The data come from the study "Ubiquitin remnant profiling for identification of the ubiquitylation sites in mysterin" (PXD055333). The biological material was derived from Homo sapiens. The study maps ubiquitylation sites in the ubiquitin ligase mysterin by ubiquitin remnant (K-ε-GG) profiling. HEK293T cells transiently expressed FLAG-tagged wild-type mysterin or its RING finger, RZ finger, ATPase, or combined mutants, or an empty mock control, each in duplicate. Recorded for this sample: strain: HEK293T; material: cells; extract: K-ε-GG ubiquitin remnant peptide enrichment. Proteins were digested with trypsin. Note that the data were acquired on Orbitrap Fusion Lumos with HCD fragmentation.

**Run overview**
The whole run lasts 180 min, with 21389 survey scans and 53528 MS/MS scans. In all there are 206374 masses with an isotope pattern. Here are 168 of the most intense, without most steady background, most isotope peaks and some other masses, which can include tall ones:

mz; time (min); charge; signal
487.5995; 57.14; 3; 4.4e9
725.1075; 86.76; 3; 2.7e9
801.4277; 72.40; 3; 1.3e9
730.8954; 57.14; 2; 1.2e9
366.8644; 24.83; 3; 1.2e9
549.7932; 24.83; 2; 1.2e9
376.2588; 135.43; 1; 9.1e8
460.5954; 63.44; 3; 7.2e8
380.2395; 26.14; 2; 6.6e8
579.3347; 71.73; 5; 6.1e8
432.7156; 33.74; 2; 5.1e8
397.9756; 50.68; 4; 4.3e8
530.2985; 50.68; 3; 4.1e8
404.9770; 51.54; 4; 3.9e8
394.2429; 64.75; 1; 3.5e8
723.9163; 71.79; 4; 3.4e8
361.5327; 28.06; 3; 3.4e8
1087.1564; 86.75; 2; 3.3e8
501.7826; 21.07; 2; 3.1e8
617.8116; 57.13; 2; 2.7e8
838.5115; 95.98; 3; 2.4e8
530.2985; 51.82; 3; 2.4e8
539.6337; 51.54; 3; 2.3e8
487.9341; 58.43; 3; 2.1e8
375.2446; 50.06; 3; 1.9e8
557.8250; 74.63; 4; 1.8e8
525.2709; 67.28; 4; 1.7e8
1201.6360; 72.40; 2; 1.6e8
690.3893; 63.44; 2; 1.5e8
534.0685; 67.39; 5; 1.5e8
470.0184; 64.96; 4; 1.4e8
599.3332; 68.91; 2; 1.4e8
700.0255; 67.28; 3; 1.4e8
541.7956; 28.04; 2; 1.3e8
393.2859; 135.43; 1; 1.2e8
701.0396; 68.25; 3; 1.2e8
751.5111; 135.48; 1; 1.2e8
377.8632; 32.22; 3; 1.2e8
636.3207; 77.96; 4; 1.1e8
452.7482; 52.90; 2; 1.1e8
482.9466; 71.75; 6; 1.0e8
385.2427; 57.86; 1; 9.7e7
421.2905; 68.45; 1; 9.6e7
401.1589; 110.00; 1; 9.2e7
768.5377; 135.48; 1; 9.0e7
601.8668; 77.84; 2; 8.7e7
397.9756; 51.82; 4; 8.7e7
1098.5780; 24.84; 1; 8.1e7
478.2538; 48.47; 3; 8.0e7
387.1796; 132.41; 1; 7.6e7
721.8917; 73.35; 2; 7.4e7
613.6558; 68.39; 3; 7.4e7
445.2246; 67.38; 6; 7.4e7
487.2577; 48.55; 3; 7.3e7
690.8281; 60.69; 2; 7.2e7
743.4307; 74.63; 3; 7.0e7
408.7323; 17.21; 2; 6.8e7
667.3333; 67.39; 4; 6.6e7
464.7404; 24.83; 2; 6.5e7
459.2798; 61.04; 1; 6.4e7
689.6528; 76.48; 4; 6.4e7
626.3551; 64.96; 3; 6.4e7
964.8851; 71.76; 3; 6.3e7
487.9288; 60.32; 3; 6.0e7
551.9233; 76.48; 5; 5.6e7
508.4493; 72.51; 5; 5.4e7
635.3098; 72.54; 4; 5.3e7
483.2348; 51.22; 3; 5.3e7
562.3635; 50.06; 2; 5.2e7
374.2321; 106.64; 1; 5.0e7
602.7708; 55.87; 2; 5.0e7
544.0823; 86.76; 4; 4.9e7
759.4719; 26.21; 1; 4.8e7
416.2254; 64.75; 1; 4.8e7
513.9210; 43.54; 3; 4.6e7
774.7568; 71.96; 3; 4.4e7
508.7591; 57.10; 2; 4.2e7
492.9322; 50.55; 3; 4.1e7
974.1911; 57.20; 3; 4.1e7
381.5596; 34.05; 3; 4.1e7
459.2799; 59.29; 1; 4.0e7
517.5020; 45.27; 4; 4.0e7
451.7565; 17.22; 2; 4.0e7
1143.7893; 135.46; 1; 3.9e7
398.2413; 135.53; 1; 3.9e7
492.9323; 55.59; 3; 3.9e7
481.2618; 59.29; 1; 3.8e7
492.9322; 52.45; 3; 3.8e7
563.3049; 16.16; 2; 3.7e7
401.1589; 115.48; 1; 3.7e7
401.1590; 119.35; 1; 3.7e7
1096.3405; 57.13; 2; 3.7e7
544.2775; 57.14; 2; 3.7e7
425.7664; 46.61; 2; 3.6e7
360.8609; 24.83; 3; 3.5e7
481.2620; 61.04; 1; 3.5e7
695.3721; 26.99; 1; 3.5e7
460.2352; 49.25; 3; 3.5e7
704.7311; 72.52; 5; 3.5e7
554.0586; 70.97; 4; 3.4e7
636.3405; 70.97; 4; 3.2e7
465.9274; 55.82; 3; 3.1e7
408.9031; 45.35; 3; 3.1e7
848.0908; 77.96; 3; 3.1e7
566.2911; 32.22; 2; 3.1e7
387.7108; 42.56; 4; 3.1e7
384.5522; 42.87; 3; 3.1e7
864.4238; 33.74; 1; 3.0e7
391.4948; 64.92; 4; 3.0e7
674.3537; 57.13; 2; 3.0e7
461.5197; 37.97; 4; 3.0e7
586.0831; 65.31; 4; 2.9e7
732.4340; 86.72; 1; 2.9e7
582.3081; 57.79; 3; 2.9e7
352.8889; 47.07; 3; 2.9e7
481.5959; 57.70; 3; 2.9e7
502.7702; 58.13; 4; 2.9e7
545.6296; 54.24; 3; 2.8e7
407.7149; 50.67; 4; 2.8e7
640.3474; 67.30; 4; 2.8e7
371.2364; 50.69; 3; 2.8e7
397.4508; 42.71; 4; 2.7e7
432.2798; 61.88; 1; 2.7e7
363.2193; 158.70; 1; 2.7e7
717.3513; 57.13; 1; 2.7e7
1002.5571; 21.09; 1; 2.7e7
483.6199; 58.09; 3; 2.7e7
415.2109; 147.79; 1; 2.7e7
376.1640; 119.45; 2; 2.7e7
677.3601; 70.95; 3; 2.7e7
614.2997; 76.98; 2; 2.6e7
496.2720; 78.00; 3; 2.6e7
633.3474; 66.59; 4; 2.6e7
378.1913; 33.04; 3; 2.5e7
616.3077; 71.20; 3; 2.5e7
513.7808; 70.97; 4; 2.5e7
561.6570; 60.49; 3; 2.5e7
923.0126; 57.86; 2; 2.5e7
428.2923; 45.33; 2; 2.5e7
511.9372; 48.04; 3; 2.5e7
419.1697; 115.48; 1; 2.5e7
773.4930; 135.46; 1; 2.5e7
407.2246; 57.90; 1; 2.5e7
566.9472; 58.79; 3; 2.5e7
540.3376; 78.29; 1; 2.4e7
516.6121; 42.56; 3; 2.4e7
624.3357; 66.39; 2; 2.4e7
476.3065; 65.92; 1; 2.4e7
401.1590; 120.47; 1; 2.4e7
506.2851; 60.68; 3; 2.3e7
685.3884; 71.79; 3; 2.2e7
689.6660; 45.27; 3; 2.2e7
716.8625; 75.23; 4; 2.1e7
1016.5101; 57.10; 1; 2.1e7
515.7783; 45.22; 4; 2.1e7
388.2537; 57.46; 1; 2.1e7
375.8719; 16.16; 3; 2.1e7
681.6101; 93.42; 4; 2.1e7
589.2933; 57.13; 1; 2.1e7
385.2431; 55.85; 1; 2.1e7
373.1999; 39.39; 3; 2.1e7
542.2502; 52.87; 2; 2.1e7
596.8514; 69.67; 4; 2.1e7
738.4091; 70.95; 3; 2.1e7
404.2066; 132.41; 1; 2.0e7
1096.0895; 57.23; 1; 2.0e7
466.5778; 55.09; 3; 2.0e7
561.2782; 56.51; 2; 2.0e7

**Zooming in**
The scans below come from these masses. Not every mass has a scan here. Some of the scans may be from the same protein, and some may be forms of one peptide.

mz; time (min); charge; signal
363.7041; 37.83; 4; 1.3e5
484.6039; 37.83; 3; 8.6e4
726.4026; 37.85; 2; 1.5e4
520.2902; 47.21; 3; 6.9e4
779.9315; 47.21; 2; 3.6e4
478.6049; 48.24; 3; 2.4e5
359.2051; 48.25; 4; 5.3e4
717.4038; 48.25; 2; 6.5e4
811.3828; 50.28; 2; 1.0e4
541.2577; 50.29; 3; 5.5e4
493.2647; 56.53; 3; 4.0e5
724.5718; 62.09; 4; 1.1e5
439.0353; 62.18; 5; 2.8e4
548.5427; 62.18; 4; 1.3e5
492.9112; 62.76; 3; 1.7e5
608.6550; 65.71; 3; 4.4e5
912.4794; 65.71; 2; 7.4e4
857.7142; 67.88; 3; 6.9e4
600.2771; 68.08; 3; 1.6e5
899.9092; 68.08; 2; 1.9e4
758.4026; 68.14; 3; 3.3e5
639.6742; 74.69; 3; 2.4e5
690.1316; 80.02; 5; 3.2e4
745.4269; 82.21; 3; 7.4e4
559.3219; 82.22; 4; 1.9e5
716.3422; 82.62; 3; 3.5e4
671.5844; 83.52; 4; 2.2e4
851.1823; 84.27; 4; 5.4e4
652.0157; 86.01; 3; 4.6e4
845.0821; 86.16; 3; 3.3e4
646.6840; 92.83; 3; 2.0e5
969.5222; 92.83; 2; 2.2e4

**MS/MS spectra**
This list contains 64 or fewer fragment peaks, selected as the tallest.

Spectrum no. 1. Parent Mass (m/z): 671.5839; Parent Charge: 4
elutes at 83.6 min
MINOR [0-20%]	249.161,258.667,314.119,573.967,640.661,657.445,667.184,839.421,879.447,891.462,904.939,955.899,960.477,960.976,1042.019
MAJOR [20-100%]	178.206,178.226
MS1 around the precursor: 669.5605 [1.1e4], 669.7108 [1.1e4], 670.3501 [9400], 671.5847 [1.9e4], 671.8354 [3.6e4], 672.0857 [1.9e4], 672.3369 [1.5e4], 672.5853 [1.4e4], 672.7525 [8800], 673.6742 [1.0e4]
Ions assigned:
ion	m/z
y7	891.462
y13²⁺	839.421
y15²⁺	960.477
y15³⁺	640.661
y16²⁺	1042.019
y15²⁺+i	960.976
Possible sequences: {"EMLNLYIENEGK[+114.0429]MIMQDKLEK": "tentative, 55%"}

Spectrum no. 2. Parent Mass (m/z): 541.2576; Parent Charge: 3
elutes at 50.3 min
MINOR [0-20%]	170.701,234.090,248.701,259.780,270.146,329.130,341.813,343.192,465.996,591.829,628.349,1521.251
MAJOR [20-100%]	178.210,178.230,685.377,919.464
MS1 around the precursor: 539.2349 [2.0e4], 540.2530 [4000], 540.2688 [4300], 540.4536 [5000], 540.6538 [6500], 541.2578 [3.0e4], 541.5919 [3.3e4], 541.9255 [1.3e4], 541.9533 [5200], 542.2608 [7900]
Ions assigned:
ion	m/z
y4	628.349
y5	685.377
y5²⁺	343.192
y7	919.464
a2	234.090
int. TPA	270.146
int. PAC[+57.0215]	329.130
Possible sequences: {"C[+57.0215]TPAC[+57.0215]ISFGPK[+114.0429]NR": "fairly confident, 90%"}

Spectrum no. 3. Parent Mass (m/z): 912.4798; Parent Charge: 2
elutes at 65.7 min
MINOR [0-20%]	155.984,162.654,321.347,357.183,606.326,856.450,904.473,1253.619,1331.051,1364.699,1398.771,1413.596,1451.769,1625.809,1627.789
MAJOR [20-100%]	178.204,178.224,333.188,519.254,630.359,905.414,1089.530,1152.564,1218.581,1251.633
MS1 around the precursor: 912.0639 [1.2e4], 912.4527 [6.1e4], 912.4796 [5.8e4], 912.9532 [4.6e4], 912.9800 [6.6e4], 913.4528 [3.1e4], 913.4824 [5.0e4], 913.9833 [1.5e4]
Ions assigned:
ion	m/z
y3	333.188
y5	519.254
y9	1152.564
y10	1251.633
y11	1364.699
y12	1451.769
y14	1625.809
Possible sequences: {"VVSSSIVDK[+114.0429]YIGESAR": "fairly confident, 90%"}

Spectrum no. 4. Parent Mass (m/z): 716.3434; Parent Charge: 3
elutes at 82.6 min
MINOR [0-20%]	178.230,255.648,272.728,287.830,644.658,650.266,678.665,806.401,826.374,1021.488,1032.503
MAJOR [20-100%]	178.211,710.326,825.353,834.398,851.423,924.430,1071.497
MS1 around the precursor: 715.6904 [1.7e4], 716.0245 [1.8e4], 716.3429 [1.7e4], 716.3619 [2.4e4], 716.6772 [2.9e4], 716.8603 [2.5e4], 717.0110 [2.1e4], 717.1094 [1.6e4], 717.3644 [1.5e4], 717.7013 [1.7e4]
Ions assigned:
ion	m/z
y5	710.326
y6	825.353
y7	924.430
y8	1071.497
b5	650.266
b7	834.398
a7	806.401
Possible sequences: {"RGEFC[+57.0215]IAK[+114.0429]FVDGEWYR": "fairly confident, 90%"}

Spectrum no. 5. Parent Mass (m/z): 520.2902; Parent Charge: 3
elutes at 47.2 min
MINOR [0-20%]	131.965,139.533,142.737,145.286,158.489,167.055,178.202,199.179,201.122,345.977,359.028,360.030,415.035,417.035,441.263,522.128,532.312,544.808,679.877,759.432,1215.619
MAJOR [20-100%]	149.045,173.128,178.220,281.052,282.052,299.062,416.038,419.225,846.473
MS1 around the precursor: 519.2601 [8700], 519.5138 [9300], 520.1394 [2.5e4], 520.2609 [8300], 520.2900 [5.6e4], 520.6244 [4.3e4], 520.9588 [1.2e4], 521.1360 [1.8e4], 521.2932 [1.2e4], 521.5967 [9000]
Ions assigned:
ion	m/z
y4	419.225
y5	532.312
y7	759.432
y8	846.473
y9²⁺	544.808
y13²⁺	679.877
b2	201.122
a2	173.128
Possible sequences: {"SIGAAAK[+114.0429]SQVISNAK": "fairly confident, 90%"}

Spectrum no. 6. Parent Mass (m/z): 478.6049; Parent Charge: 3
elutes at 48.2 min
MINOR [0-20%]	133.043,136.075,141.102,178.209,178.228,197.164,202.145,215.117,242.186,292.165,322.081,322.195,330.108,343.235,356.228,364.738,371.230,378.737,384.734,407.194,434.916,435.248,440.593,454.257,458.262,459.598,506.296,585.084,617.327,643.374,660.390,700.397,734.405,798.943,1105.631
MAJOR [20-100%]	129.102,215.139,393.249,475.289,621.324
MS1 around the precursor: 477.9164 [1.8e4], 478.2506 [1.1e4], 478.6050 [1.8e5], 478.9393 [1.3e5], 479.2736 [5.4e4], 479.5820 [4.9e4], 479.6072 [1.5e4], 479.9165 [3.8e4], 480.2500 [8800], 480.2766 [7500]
Ions assigned:
ion	m/z
y2	215.139
y3	343.235
y4	506.296
y5	621.324
y6	734.405
b2	242.186
b3	371.230
b4	458.262
b5	700.397
int. DYK	407.194
imm. Y	136.075
Possible sequences: {"KLESK[+114.0429]LDYKPV": "confident, 99%"}

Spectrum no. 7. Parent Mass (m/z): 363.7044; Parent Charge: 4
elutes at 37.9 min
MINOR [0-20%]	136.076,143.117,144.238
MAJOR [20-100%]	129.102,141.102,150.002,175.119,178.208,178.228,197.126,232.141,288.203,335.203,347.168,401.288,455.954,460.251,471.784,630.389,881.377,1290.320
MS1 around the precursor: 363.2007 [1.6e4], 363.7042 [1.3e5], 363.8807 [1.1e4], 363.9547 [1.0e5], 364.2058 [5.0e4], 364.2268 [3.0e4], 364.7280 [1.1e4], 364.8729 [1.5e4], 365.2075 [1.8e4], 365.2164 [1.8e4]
Ions assigned:
ion	m/z
y1	175.119
y2	232.141
y3	347.168
y4	460.251
Possible sequences: {"KLLEHK[+114.0429]EIDGR": "fairly confident, 85%", "K[+114.0429]LLEHKEIDGR": "doubtful, 5%"}

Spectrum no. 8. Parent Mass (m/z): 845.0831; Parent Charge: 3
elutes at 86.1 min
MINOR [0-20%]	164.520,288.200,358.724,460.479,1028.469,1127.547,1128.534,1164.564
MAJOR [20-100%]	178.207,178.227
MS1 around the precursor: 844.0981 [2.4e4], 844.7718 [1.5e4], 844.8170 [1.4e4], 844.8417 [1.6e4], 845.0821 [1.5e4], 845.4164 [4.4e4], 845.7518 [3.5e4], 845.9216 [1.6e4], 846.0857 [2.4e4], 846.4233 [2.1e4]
Ions assigned:
ion	m/z
y2	288.200
y11	1164.564
b9	1028.469
b10	1127.547
Possible sequences: {"HGEIDYEAIVK[+114.0429]LSDGFNGADLR": "tentative, 60%"}

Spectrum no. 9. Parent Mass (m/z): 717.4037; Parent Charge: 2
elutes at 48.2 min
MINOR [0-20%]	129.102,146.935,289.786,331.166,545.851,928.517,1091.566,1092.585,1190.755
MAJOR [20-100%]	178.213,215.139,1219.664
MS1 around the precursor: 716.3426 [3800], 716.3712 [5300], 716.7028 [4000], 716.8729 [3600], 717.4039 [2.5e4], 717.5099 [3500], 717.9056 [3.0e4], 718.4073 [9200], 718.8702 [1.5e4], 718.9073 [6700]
Ions assigned:
ion	m/z
y2	215.139
b7	928.517
b8	1091.566
b9	1219.664
Possible sequences: {"KLESK[+114.0429]LDYKPV": "fairly confident, 85%"}

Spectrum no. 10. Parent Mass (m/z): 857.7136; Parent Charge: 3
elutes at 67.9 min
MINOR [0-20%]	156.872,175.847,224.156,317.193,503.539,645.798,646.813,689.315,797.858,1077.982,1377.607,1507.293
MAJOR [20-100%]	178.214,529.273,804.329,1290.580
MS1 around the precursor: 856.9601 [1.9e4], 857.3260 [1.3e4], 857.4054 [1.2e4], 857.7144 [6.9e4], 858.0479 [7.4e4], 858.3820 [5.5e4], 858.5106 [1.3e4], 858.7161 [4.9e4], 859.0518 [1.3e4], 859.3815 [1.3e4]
Ions assigned:
ion	m/z
y3	317.193
y5	529.273
y7	804.329
y10	1290.580
y10²⁺	645.798
y11²⁺	689.315
Possible sequences: {"GISC[+57.0215]MNTTLSESPFK[+114.0429]C[+57.0215]DPDAAR": "tentative, 60%"}

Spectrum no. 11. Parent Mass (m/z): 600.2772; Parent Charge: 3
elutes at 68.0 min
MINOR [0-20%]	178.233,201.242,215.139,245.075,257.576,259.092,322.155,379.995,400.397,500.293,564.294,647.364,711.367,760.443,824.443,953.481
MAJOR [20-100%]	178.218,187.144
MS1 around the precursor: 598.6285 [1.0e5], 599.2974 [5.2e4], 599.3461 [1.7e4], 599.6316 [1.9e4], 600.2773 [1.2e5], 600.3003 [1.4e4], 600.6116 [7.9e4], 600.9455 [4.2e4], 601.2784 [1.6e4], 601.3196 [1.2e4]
Ions assigned:
ion	m/z
y2	322.155
y3	564.294
y4	711.367
y5	824.443
y6	953.481
b2	215.139
y3-CH4SO	500.293
y4-CH4SO	647.364
y5-CH4SO	760.443
a2	187.144
int. ED	245.075
int. EE	259.092
Possible sequences: {"TLEEDEEELFK[+114.0429]M[+15.9949]R": "confident, 99%"}

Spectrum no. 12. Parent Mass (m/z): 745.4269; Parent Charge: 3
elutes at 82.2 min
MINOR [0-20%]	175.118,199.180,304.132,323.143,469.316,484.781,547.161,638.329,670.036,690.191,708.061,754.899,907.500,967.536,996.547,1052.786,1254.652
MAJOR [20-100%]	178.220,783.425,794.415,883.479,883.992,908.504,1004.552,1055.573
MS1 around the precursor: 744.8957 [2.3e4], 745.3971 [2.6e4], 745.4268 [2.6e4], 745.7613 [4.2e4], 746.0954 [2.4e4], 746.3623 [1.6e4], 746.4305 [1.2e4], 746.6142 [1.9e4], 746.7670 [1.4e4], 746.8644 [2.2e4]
Ions assigned:
ion	m/z
y1	175.118
y8	967.536
y14²⁺	783.425
y16²⁺	883.479
y17²⁺	1004.552
y17³⁺	670.036
b3	469.316
a2	199.180
Possible sequences: {"ILK[+114.0429]SLGELGLEHFQAPLVR": "fairly confident, 90%"}

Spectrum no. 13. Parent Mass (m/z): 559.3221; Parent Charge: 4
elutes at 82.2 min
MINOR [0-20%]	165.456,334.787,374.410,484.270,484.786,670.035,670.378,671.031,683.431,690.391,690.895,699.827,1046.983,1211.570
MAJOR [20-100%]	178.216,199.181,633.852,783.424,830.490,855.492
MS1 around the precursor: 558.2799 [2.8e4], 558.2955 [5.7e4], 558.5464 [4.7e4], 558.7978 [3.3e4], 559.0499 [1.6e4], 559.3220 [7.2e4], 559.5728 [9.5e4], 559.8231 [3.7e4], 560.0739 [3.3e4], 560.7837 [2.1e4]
Ions assigned:
ion	m/z
y6	683.431
y7	830.490
y8²⁺	484.270
y11²⁺	633.852
y12²⁺	690.391
y14²⁺	783.424
y17³⁺	670.035
b7	855.492
b8²⁺	484.786
a2	199.181
y12²⁺+i	690.895
Possible sequences: {"ILK[+114.0429]SLGELGLEHFQAPLVR": "fairly confident, 90%"}

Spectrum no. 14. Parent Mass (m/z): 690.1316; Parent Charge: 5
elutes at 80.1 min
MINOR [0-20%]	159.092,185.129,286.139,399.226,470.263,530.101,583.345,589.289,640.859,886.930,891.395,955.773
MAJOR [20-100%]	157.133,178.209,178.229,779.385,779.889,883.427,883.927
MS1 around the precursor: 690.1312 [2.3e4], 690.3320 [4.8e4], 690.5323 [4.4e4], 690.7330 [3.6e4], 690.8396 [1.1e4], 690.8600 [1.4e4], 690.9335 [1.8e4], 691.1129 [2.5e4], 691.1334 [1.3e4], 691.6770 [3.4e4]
Ions assigned:
ion	m/z
y13²⁺	883.427
y13³⁺	589.289
b2	185.129
b4	399.226
b5	470.263
b6	583.345
a2	157.133
int. VDA	286.139
imm. W	159.092
y13²⁺+i	883.927
Possible sequences: {"AIVDALPPPC[+57.0215]ESAC[+57.0215]TVPTDVDKWFHHQK[+114.0429]N": "doubtful, 35%", "AIVDALPPPC[+57.0215]ESAC[+57.0215]TVPTDVDK[+114.0429]WFHHQKN": "doubtful, 25%"}

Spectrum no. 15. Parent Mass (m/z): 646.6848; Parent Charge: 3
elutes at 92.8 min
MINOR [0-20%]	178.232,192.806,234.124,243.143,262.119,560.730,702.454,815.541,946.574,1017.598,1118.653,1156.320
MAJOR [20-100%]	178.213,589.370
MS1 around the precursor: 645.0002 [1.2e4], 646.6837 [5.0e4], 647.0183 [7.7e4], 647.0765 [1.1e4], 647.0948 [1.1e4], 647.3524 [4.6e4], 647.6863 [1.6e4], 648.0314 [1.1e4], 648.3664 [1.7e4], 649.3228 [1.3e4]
Ions assigned:
ion	m/z
y4	589.370
y5	702.454
y6	815.541
y7	946.574
y8	1017.598
y9	1118.653
b2	262.119
a2	234.124
Possible sequences: {"NFTTEQVTAMLLSK[+114.0429]LK": "fairly confident, 90%"}

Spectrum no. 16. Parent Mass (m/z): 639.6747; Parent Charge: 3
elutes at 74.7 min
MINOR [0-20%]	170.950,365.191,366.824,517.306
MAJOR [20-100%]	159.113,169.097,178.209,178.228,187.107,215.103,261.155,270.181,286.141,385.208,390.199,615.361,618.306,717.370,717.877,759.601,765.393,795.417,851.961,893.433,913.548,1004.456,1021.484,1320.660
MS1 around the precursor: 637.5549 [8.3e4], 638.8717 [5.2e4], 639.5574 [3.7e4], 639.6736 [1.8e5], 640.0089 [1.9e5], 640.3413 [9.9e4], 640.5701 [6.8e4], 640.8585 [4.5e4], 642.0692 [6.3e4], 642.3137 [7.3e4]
Ions assigned:
ion	m/z
y2	261.155
y3	390.199
y5	618.306
y6	765.393
y7	893.433
y8	1021.484
y10	1320.660
y11²⁺	717.370
y13²⁺	795.417
y14²⁺	851.961
b2	215.103
b4	385.208
y8-NH3	1004.456
a2	187.107
int. LGV	270.181
int. DLG	286.141
y11²⁺+i	717.877
Possible sequences: {"VDLGVLGK[+114.0429]QQFDLENK": "confident, 99%"}

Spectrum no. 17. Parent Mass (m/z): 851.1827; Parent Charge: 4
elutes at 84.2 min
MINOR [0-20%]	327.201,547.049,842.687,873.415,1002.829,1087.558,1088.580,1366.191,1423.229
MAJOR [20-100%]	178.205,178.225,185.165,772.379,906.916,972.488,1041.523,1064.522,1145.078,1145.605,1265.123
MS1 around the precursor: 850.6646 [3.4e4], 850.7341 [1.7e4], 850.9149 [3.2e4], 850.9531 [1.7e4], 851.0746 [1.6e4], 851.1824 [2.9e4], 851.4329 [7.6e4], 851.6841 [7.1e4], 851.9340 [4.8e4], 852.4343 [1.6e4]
Ions assigned:
ion	m/z
y6	772.379
y7	873.415
y9	1087.558
y18²⁺	1145.078
y22²⁺	1366.191
b3	327.201
a2	185.165
Possible sequences: {"LVNAC[+57.0215]LAEELPHIHAFEQK[+114.0429]TLTPDQWAR": "tentative, 60%"}

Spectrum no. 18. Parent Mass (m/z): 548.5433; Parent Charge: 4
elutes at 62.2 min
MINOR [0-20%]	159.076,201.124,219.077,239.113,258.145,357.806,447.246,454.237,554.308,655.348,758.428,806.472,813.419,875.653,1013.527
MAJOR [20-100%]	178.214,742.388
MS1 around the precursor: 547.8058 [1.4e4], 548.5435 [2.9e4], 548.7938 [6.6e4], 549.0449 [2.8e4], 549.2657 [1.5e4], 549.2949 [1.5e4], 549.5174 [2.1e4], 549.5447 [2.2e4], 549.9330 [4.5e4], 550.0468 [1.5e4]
Ions assigned:
ion	m/z
y6	655.348
y7	742.388
y8	813.419
y10	1013.527
b2	159.076
b3	258.145
Possible sequences: {"SAVADK[+114.0429]HELLSLASSNHLGK": "fairly confident, 90%"}

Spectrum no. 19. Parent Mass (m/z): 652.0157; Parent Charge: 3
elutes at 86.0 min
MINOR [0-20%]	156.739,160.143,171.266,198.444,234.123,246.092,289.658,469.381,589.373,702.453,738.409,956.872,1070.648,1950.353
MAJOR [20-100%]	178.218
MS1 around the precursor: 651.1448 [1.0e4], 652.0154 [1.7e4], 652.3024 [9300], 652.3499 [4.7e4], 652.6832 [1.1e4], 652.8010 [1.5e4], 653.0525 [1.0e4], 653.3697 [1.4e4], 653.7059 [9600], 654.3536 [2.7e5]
Ions assigned:
ion	m/z
y4	589.373
y5	702.453
a2	234.123
Possible sequences: {"NFTTEQVTAM[+15.9949]LLSK[+114.0429]LK": "tentative, 55%"}

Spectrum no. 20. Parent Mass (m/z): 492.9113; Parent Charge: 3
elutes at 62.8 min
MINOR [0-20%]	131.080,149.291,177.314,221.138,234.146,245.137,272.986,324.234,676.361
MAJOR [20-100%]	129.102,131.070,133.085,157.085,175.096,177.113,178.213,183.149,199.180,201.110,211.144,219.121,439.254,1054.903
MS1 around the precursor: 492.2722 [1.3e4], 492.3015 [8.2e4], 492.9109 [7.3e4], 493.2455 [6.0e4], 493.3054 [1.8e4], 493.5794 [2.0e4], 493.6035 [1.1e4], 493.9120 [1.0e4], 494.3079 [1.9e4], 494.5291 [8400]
Ions assigned: no assignments
Possible sequences: unidentified

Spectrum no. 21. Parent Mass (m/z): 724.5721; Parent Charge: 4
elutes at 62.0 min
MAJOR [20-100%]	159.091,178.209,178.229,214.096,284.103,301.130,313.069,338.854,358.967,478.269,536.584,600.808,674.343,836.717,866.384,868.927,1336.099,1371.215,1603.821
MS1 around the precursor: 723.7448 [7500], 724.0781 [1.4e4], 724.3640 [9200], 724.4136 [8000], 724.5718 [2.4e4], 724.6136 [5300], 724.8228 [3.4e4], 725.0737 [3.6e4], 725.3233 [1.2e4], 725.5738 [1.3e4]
Ions assigned:
ion	m/z
y4	478.269
y10²⁺	600.808
y11²⁺	674.343
y22³⁺	836.717
b2	301.130
b2-NH3	284.103
imm. W	159.091
Possible sequences: {"WNSPAEEGSSDC[+57.0215]EVFSK[+114.0429]NHAAPFSK": "tentative, 60%"}

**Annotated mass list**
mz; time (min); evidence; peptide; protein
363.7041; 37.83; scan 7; KLLEHK[+114.0429]EIDGR (site uncertain); PSMC6
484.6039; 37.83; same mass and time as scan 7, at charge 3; KLLEHK[+114.0429]EIDGR (site uncertain); PSMC6
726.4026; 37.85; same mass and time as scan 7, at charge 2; KLLEHK[+114.0429]EIDGR (site uncertain); PSMC6
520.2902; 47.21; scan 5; SIGAAAK[+114.0429]SQVISNAK; HSPA4
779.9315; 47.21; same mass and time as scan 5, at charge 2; SIGAAAK[+114.0429]SQVISNAK; HSPA4
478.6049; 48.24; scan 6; KLESK[+114.0429]LDYKPV; PSMC6
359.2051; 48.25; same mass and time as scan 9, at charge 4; KLESK[+114.0429]LDYKPV; PSMC6
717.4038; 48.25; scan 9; KLESK[+114.0429]LDYKPV; PSMC6
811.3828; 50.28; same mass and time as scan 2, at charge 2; C[+57.0215]TPAC[+57.0215]ISFGPK[+114.0429]NR; HSPA4
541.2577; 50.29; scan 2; C[+57.0215]TPAC[+57.0215]ISFGPK[+114.0429]NR; HSPA4
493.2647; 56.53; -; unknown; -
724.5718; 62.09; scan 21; WNSPAEEGSSDC[+57.0215]EVFSK[+114.0429]NHAAPFSK (uncertain); HSPA4, if the peptide is right
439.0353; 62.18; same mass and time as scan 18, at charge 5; SAVADK[+114.0429]HELLSLASSNHLGK; EIF3H
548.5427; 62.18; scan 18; SAVADK[+114.0429]HELLSLASSNHLGK; EIF3H
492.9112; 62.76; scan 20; unknown; -
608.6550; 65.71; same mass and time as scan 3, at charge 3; VVSSSIVDK[+114.0429]YIGESAR; PSMC6
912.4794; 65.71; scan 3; VVSSSIVDK[+114.0429]YIGESAR; PSMC6
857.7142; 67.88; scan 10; GISC[+57.0215]MNTTLSESPFK[+114.0429]C[+57.0215]DPDAAR (uncertain); PPA1, if the peptide is right
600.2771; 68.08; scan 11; TLEEDEEELFK[+114.0429]M[+15.9949]R; RANBP1
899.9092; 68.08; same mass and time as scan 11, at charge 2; TLEEDEEELFK[+114.0429]M[+15.9949]R; RANBP1
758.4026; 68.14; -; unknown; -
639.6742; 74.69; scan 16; VDLGVLGK[+114.0429]QQFDLENK; PGM1
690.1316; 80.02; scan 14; AIVDALPPPC[+57.0215]ESAC[+57.0215]TVPTDVDKWFHHQK[+114.0429]N (only a guess); PPA1, if the peptide is right
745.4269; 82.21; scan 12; ILK[+114.0429]SLGELGLEHFQAPLVR; OGFR
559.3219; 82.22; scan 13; ILK[+114.0429]SLGELGLEHFQAPLVR; OGFR
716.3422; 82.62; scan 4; RGEFC[+57.0215]IAK[+114.0429]FVDGEWYR; SND1
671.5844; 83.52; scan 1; EMLNLYIENEGK[+114.0429]MIMQDKLEK (uncertain); HSPA4, if the peptide is right
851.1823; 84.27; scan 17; LVNAC[+57.0215]LAEELPHIHAFEQK[+114.0429]TLTPDQWAR (uncertain); BOLA2, if the peptide is right
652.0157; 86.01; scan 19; NFTTEQVTAM[+15.9949]LLSK[+114.0429]LK (uncertain); HSPA4, if the peptide is right
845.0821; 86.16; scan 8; HGEIDYEAIVK[+114.0429]LSDGFNGADLR (uncertain); PSMC6, if the peptide is right
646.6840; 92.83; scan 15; NFTTEQVTAMLLSK[+114.0429]LK; HSPA4
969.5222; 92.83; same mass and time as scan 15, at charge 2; NFTTEQVTAMLLSK[+114.0429]LK; HSPA4

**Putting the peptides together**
- Scans 2, 5 and 15: 3 peptides of Heat shock 70 kDa protein 4 (HSPA4, P34932). These scans cover residues 34-61 and 111-126 of its 840 residues. Scans 1, 19 and 21 may belong here too.
- Scans 3, 6, 7 and 9: 3 peptides of 26S proteasome regulatory subunit 10B (PSMC6, P62333). These scans cover residues 15-25, 198-213 and 379-389 of its 389 residues. Scan 8 may belong here too.